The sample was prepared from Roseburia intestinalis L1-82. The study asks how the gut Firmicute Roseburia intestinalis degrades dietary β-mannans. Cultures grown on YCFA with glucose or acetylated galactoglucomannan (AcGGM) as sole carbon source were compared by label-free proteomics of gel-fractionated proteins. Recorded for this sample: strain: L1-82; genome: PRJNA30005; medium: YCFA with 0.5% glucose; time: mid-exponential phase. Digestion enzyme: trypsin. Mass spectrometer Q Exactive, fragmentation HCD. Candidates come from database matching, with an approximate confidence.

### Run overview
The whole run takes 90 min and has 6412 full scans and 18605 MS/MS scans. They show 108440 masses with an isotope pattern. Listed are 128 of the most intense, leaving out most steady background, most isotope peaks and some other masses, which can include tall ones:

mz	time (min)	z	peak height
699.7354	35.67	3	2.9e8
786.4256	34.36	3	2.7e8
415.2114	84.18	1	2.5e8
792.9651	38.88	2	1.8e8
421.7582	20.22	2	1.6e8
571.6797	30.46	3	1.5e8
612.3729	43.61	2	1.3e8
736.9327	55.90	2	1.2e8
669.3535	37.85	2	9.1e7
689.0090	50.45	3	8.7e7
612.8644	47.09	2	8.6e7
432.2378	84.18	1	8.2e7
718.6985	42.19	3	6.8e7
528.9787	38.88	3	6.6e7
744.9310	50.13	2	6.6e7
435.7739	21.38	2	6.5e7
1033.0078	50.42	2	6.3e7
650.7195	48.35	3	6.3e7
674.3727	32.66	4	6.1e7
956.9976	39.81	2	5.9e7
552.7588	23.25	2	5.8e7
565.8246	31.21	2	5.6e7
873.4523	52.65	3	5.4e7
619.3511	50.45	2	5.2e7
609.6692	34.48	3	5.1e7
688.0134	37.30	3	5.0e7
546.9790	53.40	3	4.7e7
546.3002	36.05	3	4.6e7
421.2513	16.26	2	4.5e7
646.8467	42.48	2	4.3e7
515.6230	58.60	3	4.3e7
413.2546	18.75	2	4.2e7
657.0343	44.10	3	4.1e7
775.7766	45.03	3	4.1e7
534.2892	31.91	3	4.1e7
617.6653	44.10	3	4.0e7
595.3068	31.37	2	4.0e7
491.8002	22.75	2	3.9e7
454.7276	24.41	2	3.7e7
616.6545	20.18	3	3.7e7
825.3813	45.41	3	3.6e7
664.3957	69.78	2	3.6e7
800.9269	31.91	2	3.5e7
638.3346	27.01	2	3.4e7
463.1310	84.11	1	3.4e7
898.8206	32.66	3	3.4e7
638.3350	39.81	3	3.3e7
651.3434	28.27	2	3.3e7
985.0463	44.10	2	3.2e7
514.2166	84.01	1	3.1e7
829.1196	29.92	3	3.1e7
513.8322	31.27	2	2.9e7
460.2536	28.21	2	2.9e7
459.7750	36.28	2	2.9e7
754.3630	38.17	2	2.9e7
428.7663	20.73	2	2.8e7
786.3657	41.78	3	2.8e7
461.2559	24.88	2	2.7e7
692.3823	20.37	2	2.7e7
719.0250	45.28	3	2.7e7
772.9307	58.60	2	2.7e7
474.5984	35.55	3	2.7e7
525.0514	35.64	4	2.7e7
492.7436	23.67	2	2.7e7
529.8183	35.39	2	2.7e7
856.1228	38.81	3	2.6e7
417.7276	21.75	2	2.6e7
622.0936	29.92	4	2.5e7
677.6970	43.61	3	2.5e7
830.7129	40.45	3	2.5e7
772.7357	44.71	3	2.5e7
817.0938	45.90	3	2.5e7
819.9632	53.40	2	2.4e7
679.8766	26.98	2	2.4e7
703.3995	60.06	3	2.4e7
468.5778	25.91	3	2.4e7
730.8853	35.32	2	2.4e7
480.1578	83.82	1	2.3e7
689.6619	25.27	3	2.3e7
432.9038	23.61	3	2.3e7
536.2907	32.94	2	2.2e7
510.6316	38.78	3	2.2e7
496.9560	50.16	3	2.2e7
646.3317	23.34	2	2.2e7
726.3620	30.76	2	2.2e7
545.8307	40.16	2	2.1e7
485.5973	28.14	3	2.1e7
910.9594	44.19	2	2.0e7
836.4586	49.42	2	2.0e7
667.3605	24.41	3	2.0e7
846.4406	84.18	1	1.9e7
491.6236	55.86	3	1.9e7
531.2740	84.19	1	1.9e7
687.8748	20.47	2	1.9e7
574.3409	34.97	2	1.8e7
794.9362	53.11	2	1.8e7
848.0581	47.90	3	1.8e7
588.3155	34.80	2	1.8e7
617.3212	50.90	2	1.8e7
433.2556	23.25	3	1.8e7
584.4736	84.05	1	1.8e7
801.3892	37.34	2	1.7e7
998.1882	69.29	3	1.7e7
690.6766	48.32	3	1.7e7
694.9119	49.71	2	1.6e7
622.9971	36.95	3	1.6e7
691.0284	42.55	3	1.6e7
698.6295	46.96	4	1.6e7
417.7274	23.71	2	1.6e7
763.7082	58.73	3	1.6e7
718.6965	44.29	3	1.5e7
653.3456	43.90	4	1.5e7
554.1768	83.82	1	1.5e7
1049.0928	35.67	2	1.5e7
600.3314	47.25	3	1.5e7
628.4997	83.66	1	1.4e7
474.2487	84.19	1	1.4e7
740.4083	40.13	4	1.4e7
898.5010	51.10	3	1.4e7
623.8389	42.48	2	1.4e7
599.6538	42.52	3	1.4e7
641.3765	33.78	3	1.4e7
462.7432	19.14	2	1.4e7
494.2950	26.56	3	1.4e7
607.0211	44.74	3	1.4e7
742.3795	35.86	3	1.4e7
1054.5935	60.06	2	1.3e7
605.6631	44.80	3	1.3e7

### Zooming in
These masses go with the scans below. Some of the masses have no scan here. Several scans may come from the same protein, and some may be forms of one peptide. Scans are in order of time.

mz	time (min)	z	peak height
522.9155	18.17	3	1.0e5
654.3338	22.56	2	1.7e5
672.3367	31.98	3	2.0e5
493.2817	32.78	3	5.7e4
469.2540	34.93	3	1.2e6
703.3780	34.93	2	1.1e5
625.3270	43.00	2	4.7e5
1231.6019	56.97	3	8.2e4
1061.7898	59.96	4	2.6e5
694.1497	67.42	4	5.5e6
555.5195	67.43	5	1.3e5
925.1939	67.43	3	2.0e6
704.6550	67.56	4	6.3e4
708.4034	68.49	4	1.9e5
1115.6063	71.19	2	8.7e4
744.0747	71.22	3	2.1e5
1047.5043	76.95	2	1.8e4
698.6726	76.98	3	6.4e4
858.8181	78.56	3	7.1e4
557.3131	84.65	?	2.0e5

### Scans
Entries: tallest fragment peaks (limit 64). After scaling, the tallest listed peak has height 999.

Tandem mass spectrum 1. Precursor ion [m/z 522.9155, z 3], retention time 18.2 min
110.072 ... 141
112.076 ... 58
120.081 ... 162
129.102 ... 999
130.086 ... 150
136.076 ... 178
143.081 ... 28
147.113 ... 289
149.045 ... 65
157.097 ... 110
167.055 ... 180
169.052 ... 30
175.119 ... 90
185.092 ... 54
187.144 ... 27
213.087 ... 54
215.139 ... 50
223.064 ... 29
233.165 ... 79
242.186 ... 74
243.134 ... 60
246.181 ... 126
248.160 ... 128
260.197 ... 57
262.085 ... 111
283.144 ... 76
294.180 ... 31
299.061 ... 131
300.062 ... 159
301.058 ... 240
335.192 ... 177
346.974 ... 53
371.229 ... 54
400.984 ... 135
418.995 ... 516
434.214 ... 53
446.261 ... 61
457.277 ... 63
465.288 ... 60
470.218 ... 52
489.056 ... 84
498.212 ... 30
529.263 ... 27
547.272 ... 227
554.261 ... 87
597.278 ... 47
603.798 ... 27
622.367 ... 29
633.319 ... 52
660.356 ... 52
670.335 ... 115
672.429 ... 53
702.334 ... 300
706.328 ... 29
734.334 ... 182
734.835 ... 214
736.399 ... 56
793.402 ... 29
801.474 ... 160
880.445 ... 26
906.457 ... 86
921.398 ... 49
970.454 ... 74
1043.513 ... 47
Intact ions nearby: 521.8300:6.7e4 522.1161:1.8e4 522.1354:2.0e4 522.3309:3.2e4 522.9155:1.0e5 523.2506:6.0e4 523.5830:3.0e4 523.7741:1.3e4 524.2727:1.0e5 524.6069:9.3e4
Best match: VGGM[+15.9949]VHYM[+15.9949]LPDSTK - confident
From: Probable chemoreceptor glutamine deamidase CheD (cheD, C7GBT1)
Matched peaks:
ion	m/z
Imm-H	110.07
a2	129.10
y1-NH3	130.09
Imm-Y	136.08
y1	147.11
b2	157.10
y2	248.16
GGM[+15.9949] internal	262.09
y3	335.19
y5-H2O	529.26
y5	547.27
y9²⁺	554.26
b6	597.28
y10²⁺	603.80
y6	660.36
y13-CH4SO²⁺	702.33
y13²⁺	734.33
y13²⁺ 13C	734.84
y8-CH4SO	906.46
y8	970.45
y9-CH4SO	1043.51

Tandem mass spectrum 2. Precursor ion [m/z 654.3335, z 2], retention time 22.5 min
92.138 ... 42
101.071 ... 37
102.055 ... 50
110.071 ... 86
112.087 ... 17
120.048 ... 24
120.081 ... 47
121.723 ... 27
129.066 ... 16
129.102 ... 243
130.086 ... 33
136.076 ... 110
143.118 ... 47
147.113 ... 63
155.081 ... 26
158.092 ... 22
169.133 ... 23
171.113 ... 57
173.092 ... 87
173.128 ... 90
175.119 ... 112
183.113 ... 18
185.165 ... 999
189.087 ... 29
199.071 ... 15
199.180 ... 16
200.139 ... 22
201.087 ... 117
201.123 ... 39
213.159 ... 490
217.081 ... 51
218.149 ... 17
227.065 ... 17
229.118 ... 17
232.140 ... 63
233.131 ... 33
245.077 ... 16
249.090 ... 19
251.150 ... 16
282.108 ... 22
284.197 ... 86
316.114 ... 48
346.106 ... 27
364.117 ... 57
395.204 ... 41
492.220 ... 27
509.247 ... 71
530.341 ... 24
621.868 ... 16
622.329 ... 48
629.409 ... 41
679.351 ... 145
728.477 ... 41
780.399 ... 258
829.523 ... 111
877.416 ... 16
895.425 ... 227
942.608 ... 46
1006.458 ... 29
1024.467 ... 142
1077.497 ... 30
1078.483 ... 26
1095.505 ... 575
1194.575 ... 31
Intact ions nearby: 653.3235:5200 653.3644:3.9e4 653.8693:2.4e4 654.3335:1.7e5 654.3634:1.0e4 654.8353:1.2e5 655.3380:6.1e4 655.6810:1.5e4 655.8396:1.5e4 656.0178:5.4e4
Best match: LVAEDTGLNYGR - confident
From: Probable chemoreceptor glutamine deamidase CheD (cheD, C7GBT1)
Matched peaks:
ion	m/z
Imm-E	102.06
Imm-R-NH3	112.09
Imm-Y	136.08
VA-CO internal	143.12
y1-NH3	158.09
VA internal	171.11
AE-CO internal	173.09
y1	175.12
a2	185.17
AE internal	201.09
b2	213.16
ED-H2O internal	227.07
y2	232.14
ED internal	245.08
b3	284.20
AED internal	316.11
y3	395.20
y4-NH3	492.22
y4	509.25
y5	622.33
y6	679.35
y7	780.40
y8-H2O	877.42
y8	895.43
y9-H2O	1006.46
y9	1024.47
y10-H2O	1077.50
y10-NH3	1078.48
y10	1095.51
y11	1194.58
Likely also present: DTM[+15.9949]ITVVNLKR (2+, m/z 653.36): b2 217.08, b3 364.12, y4 530.34, y5 629.41, y6 728.48, y7 829.52, y8 942.61

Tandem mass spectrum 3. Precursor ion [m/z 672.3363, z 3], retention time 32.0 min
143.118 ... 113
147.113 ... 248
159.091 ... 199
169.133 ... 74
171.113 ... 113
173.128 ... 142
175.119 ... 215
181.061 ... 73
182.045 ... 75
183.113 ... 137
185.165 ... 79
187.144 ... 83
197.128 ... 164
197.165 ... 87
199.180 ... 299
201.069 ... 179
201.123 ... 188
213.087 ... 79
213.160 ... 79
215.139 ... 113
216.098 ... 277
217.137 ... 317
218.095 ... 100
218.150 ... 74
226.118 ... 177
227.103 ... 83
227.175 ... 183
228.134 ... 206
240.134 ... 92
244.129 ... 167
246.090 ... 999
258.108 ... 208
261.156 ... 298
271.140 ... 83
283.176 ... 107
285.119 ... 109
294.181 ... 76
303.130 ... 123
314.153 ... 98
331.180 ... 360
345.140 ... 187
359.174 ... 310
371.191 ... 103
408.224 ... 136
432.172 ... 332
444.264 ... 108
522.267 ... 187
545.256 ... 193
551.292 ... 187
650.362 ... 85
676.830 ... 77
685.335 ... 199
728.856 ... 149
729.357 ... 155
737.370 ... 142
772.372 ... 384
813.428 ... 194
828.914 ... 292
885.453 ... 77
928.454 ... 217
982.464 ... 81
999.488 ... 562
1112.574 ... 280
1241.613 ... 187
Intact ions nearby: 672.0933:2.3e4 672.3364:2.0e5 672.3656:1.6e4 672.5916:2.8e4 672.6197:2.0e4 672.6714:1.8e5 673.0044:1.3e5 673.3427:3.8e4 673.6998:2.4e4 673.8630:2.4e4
Best match: GGMILSSQEIADKYNFNK - confident
From: Serine hydroxymethyltransferase (glyA, C7G8U3)
Matched peaks:
ion	m/z
y1	147.11
LS-CO internal	173.13
LS-H2O internal	183.11
IL-CO internal	199.18
LS internal	201.12
SQ internal	216.10
a3	218.10
IL internal	227.18
y2-NH3	244.13
b3	246.09
QE internal	258.11
y2	261.16
SSQ-H2O internal	285.12
SSQ internal	303.13
a4	331.18
SQE internal	345.14
b4	359.17
QEI internal	371.19
y3	408.22
SSQE internal	432.17
y4	522.27
y11-NH3²⁺	676.83
y5	685.34
y12²⁺	728.86
y12²⁺ 13C	729.36
y13²⁺	772.37
y6	813.43
y14²⁺	828.91
y15²⁺	885.45
y7	928.45
y8-NH3	982.46
y8	999.49
y9	1112.57
y10	1241.61

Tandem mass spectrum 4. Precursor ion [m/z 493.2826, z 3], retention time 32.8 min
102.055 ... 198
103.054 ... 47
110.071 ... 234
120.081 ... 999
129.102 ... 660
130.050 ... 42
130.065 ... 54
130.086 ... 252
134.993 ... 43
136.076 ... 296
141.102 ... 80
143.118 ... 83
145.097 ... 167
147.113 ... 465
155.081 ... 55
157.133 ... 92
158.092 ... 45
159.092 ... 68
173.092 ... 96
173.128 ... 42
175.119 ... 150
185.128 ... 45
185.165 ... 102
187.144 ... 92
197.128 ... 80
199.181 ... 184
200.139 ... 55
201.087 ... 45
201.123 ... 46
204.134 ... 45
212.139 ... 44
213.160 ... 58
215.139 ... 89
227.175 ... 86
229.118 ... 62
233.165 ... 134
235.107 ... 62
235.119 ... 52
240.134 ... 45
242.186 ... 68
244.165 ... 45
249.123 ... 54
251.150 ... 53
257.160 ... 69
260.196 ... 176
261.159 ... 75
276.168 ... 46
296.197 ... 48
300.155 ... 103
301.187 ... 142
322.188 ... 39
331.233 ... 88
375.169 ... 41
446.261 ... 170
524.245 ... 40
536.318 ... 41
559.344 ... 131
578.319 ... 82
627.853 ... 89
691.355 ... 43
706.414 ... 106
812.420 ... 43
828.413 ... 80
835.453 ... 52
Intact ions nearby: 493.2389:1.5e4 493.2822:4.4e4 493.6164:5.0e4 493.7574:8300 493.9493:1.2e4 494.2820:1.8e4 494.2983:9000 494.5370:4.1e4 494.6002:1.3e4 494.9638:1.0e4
Best match: [+57.0215]-AKLTTAEFIDAIK - possible; else AK[+57.0215]LTTAEFIDAIK - unlikely
Too few site-determining ions to place the modification firmly.
From: Large ribosomal subunit protein bL12 (rplL, C7G6S2), if the peptide is right
Matched peaks (top candidate):
ion	m/z
Imm-E	102.06
b2-H2O²⁺	120.08
y1-H2O	129.10
y1-NH3	130.09
y1	147.11
b2-NH3	240.13
y2-H2O	242.19
b2	257.16
y2	260.20
IDA internal	300.16
b6²⁺	322.19
y3	331.23
y4	446.26
y5	559.34
y6	706.41
y7	835.45

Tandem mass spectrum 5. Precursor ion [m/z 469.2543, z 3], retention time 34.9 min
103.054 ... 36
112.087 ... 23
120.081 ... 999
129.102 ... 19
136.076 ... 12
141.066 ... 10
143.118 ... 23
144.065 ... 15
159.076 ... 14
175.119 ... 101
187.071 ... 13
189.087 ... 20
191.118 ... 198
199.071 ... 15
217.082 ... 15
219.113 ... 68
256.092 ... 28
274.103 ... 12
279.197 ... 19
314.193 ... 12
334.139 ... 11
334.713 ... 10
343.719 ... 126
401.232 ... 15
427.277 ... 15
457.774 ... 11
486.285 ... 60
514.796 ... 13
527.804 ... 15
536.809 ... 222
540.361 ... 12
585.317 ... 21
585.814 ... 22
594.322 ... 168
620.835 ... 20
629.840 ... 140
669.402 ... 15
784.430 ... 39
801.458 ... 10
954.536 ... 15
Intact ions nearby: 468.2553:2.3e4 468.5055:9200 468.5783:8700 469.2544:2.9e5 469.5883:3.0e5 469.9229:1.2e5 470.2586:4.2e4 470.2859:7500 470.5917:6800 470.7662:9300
Best match: FADTGIDELLRR - confident
From: Probable chemoreceptor glutamine deamidase CheD (cheD, C7GBT1)
Matched peaks:
ion	m/z
Imm-R-NH3	112.09
Imm-F	120.08
TG-H2O internal	141.07
TG internal	159.08
y1	175.12
AD internal	187.07
DT-CO internal	189.09
a2	191.12
DT-H2O internal	199.07
DT internal	217.08
b2	219.11
DTG-H2O internal	256.09
DTG internal	274.10
y4²⁺	279.20
y2-NH3	314.19
b3	334.14
y5-H2O²⁺	334.71
y5²⁺	343.72
y6²⁺	401.23
y3-NH3	427.28
y7²⁺	457.77
y8²⁺	486.29
y9-H2O²⁺	527.80
y9²⁺	536.81
y4-NH3	540.36
y10-H2O²⁺	585.32
y10-NH3²⁺	585.81
y10²⁺	594.32
y11-H2O²⁺	620.84
y11²⁺	629.84
y5-NH3	669.40
y6-NH3	784.43
y6	801.46
y8-NH3	954.54

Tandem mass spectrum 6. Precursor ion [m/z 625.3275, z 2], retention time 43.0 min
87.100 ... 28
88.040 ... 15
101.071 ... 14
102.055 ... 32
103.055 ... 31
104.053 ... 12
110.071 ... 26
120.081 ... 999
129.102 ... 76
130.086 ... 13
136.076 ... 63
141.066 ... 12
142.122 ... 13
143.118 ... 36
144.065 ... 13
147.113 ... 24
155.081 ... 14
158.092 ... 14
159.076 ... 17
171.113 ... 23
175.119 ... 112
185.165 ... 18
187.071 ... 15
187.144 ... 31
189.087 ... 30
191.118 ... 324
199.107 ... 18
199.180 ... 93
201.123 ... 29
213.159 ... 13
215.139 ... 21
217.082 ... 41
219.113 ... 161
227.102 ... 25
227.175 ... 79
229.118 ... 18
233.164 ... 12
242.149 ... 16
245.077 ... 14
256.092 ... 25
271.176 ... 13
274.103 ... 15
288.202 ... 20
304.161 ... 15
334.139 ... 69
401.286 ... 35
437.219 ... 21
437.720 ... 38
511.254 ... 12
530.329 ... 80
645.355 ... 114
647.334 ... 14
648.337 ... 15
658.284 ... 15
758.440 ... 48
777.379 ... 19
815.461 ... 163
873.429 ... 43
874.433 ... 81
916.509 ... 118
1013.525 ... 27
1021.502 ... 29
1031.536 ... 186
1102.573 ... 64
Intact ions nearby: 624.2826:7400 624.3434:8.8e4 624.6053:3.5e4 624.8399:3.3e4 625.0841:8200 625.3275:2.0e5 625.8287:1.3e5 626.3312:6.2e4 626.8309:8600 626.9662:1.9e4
Compared with scan 5, this peptide measures about 156.10 Da lighter. Recurring here: scan 5's b2, b3 and y1. Moved by the same mass: scan 5's y6 to 645.36 (y5 here).
Best match: FADTGIDELLR - confident
From: Probable chemoreceptor glutamine deamidase CheD (cheD, C7GBT1)
Matched peaks:
ion	m/z
Imm-D	88.04
Imm-E	102.06
Imm-F	120.08
TG-H2O internal	141.07
GI-CO internal	143.12
y1-NH3	158.09
TG internal	159.08
GI internal	171.11
y1	175.12
AD internal	187.07
DT-CO internal	189.09
a2	191.12
LL-CO internal	199.18
ID-CO internal	201.12
DT internal	217.08
b2	219.11
LL internal	227.18
ID internal	229.12
DE internal	245.08
DTG-H2O internal	256.09
y2-NH3	271.18
DTG internal	274.10
y2	288.20
b3	334.14
y3	401.29
y4	530.33
y5	645.36
y6	758.44
y7	815.46
y8	916.51
y9-H2O	1013.53
y9	1031.54
y10	1102.57

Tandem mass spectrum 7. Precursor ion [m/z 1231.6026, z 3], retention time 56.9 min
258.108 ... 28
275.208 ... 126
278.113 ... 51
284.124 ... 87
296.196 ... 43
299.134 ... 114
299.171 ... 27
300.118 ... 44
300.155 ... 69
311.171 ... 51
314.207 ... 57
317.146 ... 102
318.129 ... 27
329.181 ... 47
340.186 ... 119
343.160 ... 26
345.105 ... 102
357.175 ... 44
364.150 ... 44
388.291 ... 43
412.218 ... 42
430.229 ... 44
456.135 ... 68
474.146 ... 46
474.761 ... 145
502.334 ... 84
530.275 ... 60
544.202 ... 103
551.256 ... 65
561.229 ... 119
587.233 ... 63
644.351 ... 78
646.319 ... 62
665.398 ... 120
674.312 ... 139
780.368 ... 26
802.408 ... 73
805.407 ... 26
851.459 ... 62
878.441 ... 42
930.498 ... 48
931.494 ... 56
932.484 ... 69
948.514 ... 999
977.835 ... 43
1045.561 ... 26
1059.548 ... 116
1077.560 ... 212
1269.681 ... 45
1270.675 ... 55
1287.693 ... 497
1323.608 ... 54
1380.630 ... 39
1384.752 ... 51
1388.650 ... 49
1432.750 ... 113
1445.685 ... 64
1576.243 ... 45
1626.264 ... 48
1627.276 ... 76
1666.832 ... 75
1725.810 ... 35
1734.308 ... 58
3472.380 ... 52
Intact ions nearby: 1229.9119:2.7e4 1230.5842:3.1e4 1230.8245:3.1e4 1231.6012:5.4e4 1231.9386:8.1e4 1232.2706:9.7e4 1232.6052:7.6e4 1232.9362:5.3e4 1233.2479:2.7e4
Best match: not identified

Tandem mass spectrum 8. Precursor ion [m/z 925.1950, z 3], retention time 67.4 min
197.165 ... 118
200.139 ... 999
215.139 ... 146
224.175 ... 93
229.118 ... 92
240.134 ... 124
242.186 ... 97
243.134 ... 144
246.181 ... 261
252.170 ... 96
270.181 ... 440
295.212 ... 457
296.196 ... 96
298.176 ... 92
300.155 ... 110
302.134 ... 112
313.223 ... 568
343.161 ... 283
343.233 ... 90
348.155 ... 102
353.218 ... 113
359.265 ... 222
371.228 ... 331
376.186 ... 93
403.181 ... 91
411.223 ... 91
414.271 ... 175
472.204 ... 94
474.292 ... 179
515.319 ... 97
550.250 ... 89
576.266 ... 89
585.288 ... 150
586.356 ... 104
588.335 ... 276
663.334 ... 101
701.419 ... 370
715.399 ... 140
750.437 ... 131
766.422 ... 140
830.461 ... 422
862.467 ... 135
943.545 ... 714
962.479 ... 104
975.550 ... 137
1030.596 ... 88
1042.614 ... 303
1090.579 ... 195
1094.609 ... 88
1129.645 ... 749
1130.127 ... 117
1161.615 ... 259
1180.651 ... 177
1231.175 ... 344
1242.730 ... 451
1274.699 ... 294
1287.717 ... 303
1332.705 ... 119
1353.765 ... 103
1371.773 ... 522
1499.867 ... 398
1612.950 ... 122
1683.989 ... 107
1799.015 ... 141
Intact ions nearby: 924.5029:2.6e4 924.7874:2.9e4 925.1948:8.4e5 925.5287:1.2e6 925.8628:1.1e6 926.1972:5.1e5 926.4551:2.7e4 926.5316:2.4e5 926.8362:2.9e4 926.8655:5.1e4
Best match: AKLTTAEFIDAIKELSVLELNDLVK - confident
From: Large ribosomal subunit protein bL12 (rplL, C7G6S2)
Matched peaks:
ion	m/z
b2	200.14
LT internal	215.14
ID internal	229.12
KL internal	242.19
EL internal	243.13
y2	246.18
b3-H2O	295.21
b3-NH3	296.20
IDA internal	300.16
TAE internal	302.13
b3	313.22
LND internal	343.16
KLT internal	343.23
AEF internal	348.16
IKE-H2O internal	353.22
y3	359.27
IKE internal	371.23
FID internal	376.19
TTAE internal	403.18
b4	414.27
ELND internal	472.20
y4	474.29
b5	515.32
b6	586.36
y5	588.34
y6	701.42
b7	715.40
y13²⁺	750.44
b14²⁺	766.42
y7	830.46
b8	862.47
y8	943.55
b9	975.55
y9	1042.61
b10	1090.58
y19²⁺	1094.61
y10	1129.65
y20²⁺	1130.13
b11	1161.62
y21²⁺	1180.65
y22²⁺	1231.18
y11	1242.73
b12	1274.70
y23²⁺	1287.72
y12-H2O	1353.77
y12	1371.77
y13	1499.87
y14	1612.95
y15	1683.99
y16	1799.02

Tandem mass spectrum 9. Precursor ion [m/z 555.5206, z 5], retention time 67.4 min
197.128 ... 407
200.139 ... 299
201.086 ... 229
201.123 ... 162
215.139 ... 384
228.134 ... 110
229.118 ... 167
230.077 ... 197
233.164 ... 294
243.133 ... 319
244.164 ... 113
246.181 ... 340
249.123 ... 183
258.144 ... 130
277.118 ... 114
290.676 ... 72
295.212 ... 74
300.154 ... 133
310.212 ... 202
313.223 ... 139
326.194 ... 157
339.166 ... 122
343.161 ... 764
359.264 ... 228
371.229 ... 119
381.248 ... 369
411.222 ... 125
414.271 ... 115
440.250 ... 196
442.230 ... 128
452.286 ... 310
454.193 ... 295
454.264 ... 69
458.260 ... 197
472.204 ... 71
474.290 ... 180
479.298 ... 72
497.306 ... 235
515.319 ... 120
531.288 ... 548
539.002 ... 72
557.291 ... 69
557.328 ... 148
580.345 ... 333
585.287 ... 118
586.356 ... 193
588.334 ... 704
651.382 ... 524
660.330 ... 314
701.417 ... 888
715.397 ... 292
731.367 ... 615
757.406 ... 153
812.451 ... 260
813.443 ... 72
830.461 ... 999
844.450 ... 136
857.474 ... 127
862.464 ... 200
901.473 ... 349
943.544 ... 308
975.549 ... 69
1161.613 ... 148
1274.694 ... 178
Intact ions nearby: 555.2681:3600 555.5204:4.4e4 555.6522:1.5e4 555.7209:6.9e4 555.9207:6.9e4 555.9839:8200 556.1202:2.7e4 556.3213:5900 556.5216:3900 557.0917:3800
Same neutral mass as scan 8, at another charge and at about the same time. The peaks in common include that scan's b12, y2, y3, y4, y5, y6, y7 and y8.
Best match: AKLTTAEFIDAIKELSVLELNDLVK - confident
From: Large ribosomal subunit protein bL12 (rplL, C7G6S2)
Matched peaks:
ion	m/z
LT-H2O internal	197.13
b2	200.14
AE internal	201.09
LS internal	201.12
LT internal	215.14
LN internal	228.13
ID internal	229.12
ND internal	230.08
EL internal	243.13
y2	246.18
EF-CO internal	249.12
KE internal	258.14
EF internal	277.12
b3-H2O	295.21
IDA internal	300.15
b3	313.22
LND internal	343.16
y3	359.26
IKE internal	371.23
b4	414.27
NDLV internal	442.23
KELS internal	458.26
ELND internal	472.20
y4	474.29
b5-H2O	497.31
b5	515.32
b6	586.36
y5	588.33
y6	701.42
b7	715.40
y7-H2O	812.45
y7	830.46
b8-H2O	844.45
b16-H2O²⁺	857.47
b8	862.46
y8	943.54
b9	975.55
b11	1161.61
b12	1274.69

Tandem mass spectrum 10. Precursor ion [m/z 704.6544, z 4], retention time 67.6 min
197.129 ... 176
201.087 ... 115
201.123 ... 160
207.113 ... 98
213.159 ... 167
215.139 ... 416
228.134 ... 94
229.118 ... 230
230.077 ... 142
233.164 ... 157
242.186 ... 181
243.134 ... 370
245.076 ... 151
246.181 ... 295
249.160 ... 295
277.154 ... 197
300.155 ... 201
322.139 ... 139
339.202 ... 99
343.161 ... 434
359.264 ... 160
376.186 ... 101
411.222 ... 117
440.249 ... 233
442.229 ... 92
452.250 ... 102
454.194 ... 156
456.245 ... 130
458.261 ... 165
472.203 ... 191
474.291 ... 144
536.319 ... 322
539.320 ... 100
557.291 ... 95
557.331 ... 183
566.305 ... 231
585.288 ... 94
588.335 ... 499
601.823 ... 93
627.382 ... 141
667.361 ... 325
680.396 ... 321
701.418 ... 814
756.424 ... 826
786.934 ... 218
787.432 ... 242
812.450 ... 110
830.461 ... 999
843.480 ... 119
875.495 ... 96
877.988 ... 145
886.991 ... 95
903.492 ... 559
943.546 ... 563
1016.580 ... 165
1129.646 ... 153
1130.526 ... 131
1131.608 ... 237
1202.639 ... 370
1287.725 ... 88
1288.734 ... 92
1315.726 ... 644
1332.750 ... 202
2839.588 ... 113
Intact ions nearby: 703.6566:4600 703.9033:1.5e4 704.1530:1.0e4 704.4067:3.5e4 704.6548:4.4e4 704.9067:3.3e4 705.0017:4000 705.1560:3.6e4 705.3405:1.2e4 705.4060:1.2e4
Compared with scan 9, this peptide measures about 42.02 Da heavier. The peaks in common include that scan's y2, y3, y4, y5, y6, y7 and y8. Shifted by that mass: that scan's b5 to 557.33.
Best match: [+42.0106]-AKLTTAEFIDAIKELSVLELNDLVK - likely; else AK[+42.0106]LTTAEFIDAIKELSVLELNDLVK - unlikely
Too few site-determining ions to place the modification firmly.
From: Large ribosomal subunit protein bL12 (rplL, C7G6S2)
Matched peaks (top candidate):
ion	m/z
y2	246.18
IDA internal	300.16
LND internal	343.16
y3	359.26
FID internal	376.19
NDLV internal	442.23
LNDL internal	456.25
KELS internal	458.26
ELND internal	472.20
y4	474.29
b5-H2O	539.32
b5	557.33
y5	588.34
y6	701.42
b14²⁺	787.43
y7-H2O	812.45
y7	830.46
y8	943.55
y10	1129.65
y23²⁺	1287.73

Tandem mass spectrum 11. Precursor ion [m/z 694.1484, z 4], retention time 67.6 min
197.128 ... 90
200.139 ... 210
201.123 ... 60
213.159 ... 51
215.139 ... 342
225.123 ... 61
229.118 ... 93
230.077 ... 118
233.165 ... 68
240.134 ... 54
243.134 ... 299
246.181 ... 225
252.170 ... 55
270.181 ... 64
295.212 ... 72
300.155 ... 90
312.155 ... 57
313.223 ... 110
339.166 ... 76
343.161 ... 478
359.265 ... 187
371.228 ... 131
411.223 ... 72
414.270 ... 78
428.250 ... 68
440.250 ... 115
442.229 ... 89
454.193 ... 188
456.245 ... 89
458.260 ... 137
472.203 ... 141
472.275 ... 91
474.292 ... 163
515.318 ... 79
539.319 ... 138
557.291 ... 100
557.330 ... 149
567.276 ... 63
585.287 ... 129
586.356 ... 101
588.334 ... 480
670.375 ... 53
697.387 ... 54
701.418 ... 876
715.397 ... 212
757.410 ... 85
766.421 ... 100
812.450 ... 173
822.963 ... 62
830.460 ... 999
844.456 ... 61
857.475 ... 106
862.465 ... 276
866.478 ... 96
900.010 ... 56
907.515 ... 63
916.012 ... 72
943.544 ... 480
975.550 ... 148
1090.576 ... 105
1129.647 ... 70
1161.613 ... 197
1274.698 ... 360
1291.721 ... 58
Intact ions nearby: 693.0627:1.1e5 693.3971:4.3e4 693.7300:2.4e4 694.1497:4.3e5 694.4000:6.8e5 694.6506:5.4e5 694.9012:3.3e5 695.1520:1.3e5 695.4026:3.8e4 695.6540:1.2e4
Same neutral mass as scan 8, at another charge and at about the same time. Shared peaks include scan 8's y2, y3, y4, y5, y6, y7, y8 and y10.
Best match: AKLTTAEFIDAIKELSVLELNDLVK - confident
From: Large ribosomal subunit protein bL12 (rplL, C7G6S2)
Matched peaks:
ion	m/z
LT-H2O internal	197.13
b2	200.14
LS internal	201.12
VL internal	213.16
LT internal	215.14
EL-H2O internal	225.12
ID internal	229.12
ND internal	230.08
EL internal	243.13
y2	246.18
b3-H2O	295.21
IDA internal	300.16
b3	313.22
LND internal	343.16
y3	359.27
IKE internal	371.23
b4	414.27
DAIK internal	428.25
NDLV internal	442.23
LNDL internal	456.25
KELS internal	458.26
ELND internal	472.20
y8²⁺	472.28
y4	474.29
b5	515.32
b6	586.36
y5	588.33
b7-H2O	697.39
y6	701.42
b7	715.40
b14-H2O²⁺	757.41
b14²⁺	766.42
y7-H2O	812.45
b15²⁺	822.96
y7	830.46
b8-H2O	844.46
b16-H2O²⁺	857.48
b8	862.47
b16²⁺	866.48
y16²⁺	900.01
b17²⁺	916.01
y8	943.54
b9	975.55
b10	1090.58
y10	1129.65
b11	1161.61
b12	1274.70

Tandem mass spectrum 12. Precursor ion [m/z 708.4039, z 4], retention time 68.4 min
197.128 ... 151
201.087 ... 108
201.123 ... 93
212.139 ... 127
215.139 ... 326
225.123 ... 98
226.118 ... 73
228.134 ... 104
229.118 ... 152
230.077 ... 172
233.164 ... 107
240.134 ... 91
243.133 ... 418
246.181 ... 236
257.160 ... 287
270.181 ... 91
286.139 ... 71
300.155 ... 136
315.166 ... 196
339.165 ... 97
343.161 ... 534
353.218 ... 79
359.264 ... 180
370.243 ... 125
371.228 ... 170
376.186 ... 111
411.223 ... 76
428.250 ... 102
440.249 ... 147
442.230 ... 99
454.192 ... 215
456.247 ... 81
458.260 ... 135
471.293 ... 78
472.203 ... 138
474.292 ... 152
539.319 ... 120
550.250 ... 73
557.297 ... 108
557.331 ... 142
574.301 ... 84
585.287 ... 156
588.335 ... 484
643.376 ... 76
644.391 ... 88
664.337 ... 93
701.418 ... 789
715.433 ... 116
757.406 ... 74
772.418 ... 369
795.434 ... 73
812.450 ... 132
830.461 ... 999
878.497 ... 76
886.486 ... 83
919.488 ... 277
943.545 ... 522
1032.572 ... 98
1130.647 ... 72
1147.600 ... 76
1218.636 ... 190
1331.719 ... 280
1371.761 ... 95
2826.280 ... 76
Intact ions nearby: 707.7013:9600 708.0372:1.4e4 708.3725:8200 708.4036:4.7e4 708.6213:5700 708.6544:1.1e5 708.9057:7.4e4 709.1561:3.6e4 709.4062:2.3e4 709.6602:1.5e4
Best match: [+57.0215]-AKLTTAEFIDAIKELSVLELNDLVK - possible; else AK[+57.0215]LTTAEFIDAIKELSVLELNDLVK - unlikely
Too few site-determining ions to place the modification firmly.
From: Large ribosomal subunit protein bL12 (rplL, C7G6S2), if the peptide is right
Matched peaks (top candidate):
ion	m/z
LT-H2O internal	197.13
AE internal	201.09
LS internal	201.12
LT internal	215.14
EL-H2O internal	225.12
LN internal	228.13
ID internal	229.12
ND internal	230.08
b2-NH3	240.13
EL internal	243.13
y2	246.18
b2	257.16
IDA internal	300.16
LND internal	343.16
b3-NH3	353.22
y3	359.26
b3	370.24
IKE internal	371.23
FID internal	376.19
DAIK internal	428.25
NDLV internal	442.23
LNDL internal	456.25
KELS internal	458.26
b4	471.29
ELND internal	472.20
y4	474.29
b10²⁺	574.30
y5	588.34
b6	643.38
y6	701.42
b7	772.42
y7-H2O	812.45
y7	830.46
b8	919.49
y8	943.55
b9	1032.57
b10	1147.60
b11	1218.64
b12	1331.72
y12	1371.76

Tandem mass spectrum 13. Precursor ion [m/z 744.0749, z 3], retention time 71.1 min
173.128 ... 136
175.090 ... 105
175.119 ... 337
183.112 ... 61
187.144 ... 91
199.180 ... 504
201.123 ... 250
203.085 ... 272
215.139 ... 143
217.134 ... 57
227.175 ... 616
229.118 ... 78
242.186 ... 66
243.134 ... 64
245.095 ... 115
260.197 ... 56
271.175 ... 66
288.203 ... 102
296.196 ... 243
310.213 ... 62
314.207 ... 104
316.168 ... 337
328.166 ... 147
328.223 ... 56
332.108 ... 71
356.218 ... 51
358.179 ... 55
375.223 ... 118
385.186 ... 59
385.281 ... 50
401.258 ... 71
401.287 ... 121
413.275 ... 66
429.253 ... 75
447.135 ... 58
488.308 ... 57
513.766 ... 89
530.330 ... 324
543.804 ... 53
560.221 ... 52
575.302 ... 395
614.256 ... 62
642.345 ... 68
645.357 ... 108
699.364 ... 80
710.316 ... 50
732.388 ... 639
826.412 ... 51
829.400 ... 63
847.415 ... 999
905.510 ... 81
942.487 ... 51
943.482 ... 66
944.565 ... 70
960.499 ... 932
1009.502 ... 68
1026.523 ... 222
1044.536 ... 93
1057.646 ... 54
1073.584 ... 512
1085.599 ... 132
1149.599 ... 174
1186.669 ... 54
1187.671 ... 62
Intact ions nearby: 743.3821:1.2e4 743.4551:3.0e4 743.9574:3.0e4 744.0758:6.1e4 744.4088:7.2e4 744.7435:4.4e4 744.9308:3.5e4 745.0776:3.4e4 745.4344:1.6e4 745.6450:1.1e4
Best match: ISLVNDGPFTIILDSDELIR - confident
From: D-aminoacyl-tRNA deacylase (dtd, C7GEB9)
Matched peaks:
ion	m/z
a2	173.13
y1	175.12
b2-H2O	183.11
TI-CO internal	187.14
II-CO internal	199.18
b2	201.12
TI internal	215.14
II internal	227.18
LD internal	229.12
EL internal	243.13
y2-NH3	271.18
y2	288.20
b3-H2O	296.20
TII-H2O internal	310.21
b3	314.21
TII internal	328.22
SDE internal	332.11
ELI internal	356.22
a4	385.28
y3	401.29
b4	413.28
DSDE internal	447.14
y4	530.33
b6	642.35
y5	645.36
b7	699.36
y6	732.39
y7-H2O	829.40
y7	847.42
y8-H2O	942.49
b9	943.48
y8	960.50
b10-H2O	1026.52
b10	1044.54
y9	1073.58
y10	1186.67
y10 13C	1187.67
Likely also present: MALILTLLEIKVE (2+, m/z 743.46): b2 203.09, b3 316.17, y3 375.22, b4 429.25, y4 488.31, y8 944.57, y9 1057.65

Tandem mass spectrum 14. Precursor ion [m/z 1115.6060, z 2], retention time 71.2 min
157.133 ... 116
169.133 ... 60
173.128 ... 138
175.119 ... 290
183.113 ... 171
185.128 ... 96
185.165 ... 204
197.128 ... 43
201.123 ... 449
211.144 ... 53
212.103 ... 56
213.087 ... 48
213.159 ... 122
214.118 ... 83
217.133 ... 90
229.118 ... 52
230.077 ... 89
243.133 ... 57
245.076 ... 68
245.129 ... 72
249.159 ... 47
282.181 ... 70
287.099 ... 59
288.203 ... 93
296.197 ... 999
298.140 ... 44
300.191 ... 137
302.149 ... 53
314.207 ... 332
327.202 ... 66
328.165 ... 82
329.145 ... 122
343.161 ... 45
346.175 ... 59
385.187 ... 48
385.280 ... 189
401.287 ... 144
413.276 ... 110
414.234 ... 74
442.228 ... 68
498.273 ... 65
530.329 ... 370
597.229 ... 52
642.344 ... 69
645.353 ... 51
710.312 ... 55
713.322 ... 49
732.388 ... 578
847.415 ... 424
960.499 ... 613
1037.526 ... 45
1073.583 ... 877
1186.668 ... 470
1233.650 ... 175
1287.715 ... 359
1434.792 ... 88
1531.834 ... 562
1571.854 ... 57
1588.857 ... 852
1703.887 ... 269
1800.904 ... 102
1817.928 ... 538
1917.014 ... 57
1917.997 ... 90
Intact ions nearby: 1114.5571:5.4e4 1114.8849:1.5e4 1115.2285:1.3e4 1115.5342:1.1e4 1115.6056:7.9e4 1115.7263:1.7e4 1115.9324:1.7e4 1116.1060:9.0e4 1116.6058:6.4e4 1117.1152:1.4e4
The same neutral mass as scan 13, at another charge and at about the same time. The peaks in common include that scan's y3, y4, y5, y6, y7, y8, y9 and y10.
Best match: ISLVNDGPFTIILDSDELIR - confident
From: D-aminoacyl-tRNA deacylase (dtd, C7GEB9)
Matched peaks:
ion	m/z
a2	173.13
y1	175.12
b2-H2O	183.11
LV-CO internal	185.17
b2	201.12
LV internal	213.16
VN internal	214.12
PF-CO internal	217.13
LD internal	229.12
ND internal	230.08
EL internal	243.13
DE internal	245.08
PF internal	245.13
SLV-H2O internal	282.18
NDG internal	287.10
y2	288.20
b3-H2O	296.20
SLV internal	300.19
GPF internal	302.15
b3	314.21
LVN internal	327.20
PFT-H2O internal	328.17
VND internal	329.15
PFT internal	346.18
a4	385.28
y3	401.29
b4	413.28
SLVN internal	414.23
LVND internal	442.23
y4	530.33
b6	642.34
y5	645.35
y6	732.39
y7	847.42
y8	960.50
y9	1073.58
y10	1186.67
y11	1287.72
y12	1434.79
y13	1531.83
y14	1588.86
y15	1703.89
y16-NH3	1800.90
y16	1817.93

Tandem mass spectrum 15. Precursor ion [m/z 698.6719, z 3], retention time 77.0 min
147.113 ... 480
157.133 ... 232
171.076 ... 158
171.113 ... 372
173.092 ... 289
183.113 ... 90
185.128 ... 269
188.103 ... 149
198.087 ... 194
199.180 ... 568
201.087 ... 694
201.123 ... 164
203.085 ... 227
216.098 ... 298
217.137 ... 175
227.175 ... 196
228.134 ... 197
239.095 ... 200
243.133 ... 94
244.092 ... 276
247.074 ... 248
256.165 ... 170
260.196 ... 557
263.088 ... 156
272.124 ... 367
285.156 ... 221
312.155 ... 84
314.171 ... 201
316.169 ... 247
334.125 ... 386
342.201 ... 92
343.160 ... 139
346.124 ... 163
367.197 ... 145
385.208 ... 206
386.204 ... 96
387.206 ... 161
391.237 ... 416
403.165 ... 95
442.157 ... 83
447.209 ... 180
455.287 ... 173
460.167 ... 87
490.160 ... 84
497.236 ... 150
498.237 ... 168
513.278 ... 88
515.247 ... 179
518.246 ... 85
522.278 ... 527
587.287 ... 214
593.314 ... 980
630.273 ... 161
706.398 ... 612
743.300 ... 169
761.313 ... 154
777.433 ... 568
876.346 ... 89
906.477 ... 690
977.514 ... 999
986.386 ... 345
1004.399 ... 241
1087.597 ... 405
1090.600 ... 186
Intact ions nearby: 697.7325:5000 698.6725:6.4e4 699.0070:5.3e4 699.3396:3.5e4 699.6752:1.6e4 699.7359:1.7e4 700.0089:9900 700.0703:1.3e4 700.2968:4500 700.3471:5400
Best match: GLNTEDMDQIAEAIAMMIK - confident
From: Serine hydroxymethyltransferase (glyA, C7G8U3)
Matched peaks:
ion	m/z
y1	147.11
IA-CO internal	157.13
b2	171.11
AE-CO internal	173.09
IA internal	185.13
NT-CO internal	188.10
NT-H2O internal	198.09
AE internal	201.09
AM internal	203.09
NT internal	216.10
LN internal	228.13
DQ internal	244.09
DM internal	247.07
AIA internal	256.17
y2	260.20
MM internal	263.09
AEA internal	272.12
b3	285.16
IAE internal	314.17
IAM internal	316.17
AMM internal	334.13
TED internal	346.12
IAEA internal	385.21
b4	386.20
AIAM internal	387.21
y3	391.24
IAMM internal	447.21
NTED internal	460.17
DMDQ internal	490.16
b5-H2O	497.24
b5	515.25
y4	522.28
y5	593.31
b6	630.27
y6	706.40
b7-H2O	743.30
b7	761.31
y7	777.43
b8	876.35
y8	906.48
y9	977.51
b9-H2O	986.39
b9	1004.40
y10	1090.60

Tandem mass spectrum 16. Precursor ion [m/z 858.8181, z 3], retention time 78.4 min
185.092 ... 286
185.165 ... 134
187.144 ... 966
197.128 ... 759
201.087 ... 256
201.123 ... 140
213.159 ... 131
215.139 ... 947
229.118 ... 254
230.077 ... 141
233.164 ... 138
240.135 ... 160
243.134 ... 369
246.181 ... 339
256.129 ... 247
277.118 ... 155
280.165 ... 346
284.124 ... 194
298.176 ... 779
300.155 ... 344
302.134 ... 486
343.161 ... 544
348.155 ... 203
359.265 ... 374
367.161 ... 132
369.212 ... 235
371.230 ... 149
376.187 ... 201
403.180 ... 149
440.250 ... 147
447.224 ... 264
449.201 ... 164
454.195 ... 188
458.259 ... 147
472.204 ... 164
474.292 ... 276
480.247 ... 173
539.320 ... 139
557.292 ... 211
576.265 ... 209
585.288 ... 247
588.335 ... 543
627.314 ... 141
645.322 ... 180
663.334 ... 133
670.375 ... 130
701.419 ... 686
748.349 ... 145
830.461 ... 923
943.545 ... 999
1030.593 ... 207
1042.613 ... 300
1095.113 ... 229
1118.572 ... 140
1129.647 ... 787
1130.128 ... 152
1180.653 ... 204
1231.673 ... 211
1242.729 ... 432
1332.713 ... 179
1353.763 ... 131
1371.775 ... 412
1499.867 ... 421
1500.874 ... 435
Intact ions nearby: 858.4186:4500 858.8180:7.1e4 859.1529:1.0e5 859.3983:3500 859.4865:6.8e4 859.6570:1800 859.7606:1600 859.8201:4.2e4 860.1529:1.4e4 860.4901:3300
Against scan 8, this peptide measures about 199.13 Da lighter. Shared peaks include scan 8's y8, y9, y10, y11, y12, y13, y20²⁺ and y21²⁺. Moved by the same mass: that scan's b4 to 215.14 (b2 here), b8 to 663.33 (b6 here).
Best match: LTTAEFIDAIKELSVLELNDLVK - confident
From: Large ribosomal subunit protein bL12 (rplL, C7G6S2)
Matched peaks:
ion	m/z
VL-CO internal	185.17
a2	187.14
b2-H2O	197.13
AE internal	201.09
LS internal	201.12
VL internal	213.16
b2	215.14
ID internal	229.12
ND internal	230.08
EL internal	243.13
y2	246.18
EF internal	277.12
TAE-H2O internal	284.12
b3-H2O	298.18
IDA internal	300.16
TAE internal	302.13
LND internal	343.16
AEF internal	348.16
y3	359.27
b4-H2O	369.21
IKE internal	371.23
FID internal	376.19
TTAE internal	403.18
FIDA internal	447.22
TAEF internal	449.20
KELS internal	458.26
ELND internal	472.20
y4	474.29
y5	588.34
b6-H2O	645.32
b6	663.33
y6	701.42
y7	830.46
y8	943.55
y9	1042.61
y10	1129.65
y20²⁺	1130.13
y21²⁺	1180.65
y11	1242.73
b12	1332.71
y12-H2O	1353.76
y12	1371.78
y13	1499.87
y13 13C	1500.87

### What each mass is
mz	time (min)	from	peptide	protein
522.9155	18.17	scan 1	VGGM[+15.9949]VHYM[+15.9949]LPDSTK	cheD
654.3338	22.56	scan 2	LVAEDTGLNYGR	cheD
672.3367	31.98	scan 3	GGMILSSQEIADKYNFNK	glyA
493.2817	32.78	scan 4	[+57.0215]-AKLTTAEFIDAIK (uncertain)	rplL, if the peptide is right
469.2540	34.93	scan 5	FADTGIDELLRR	cheD
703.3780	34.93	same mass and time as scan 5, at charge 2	FADTGIDELLRR	cheD
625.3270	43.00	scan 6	FADTGIDELLR	cheD
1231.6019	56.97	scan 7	no label	-
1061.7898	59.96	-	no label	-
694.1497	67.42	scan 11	AKLTTAEFIDAIKELSVLELNDLVK	rplL
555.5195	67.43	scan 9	AKLTTAEFIDAIKELSVLELNDLVK	rplL
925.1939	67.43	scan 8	AKLTTAEFIDAIKELSVLELNDLVK	rplL
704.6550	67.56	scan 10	[+42.0106]-AKLTTAEFIDAIKELSVLELNDLVK (site uncertain)	rplL
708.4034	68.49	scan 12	[+57.0215]-AKLTTAEFIDAIKELSVLELNDLVK (only a guess)	rplL, if the peptide is right
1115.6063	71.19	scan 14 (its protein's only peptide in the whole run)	ISLVNDGPFTIILDSDELIR	dtd (rests on one peptide)
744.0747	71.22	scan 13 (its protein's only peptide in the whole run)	ISLVNDGPFTIILDSDELIR	dtd (rests on one peptide)
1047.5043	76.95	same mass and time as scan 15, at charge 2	GLNTEDMDQIAEAIAMMIK	glyA
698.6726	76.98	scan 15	GLNTEDMDQIAEAIAMMIK	glyA
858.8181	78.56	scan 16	LTTAEFIDAIKELSVLELNDLVK	rplL
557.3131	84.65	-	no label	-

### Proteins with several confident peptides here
- Scans 1, 2, 5 and 6: 4 peptides of Probable chemoreceptor glutamine deamidase CheD (cheD, C7GBT1). These scans cover residues 41-54, 64-75 and 127-138 of its 161 residues.
- Scans 3 and 15: 2 peptides of Serine hydroxymethyltransferase (glyA, C7G8U3). These scans cover residues 235-252 and 371-389 of its 413 residues.
- Scans 8, 9, 10, 11 and 16: 2 peptides of Large ribosomal subunit protein bL12 (rplL, C7G6S2). These scans cover residues 2-26 of its 125 residues. Scans 4 and 12 may belong here too.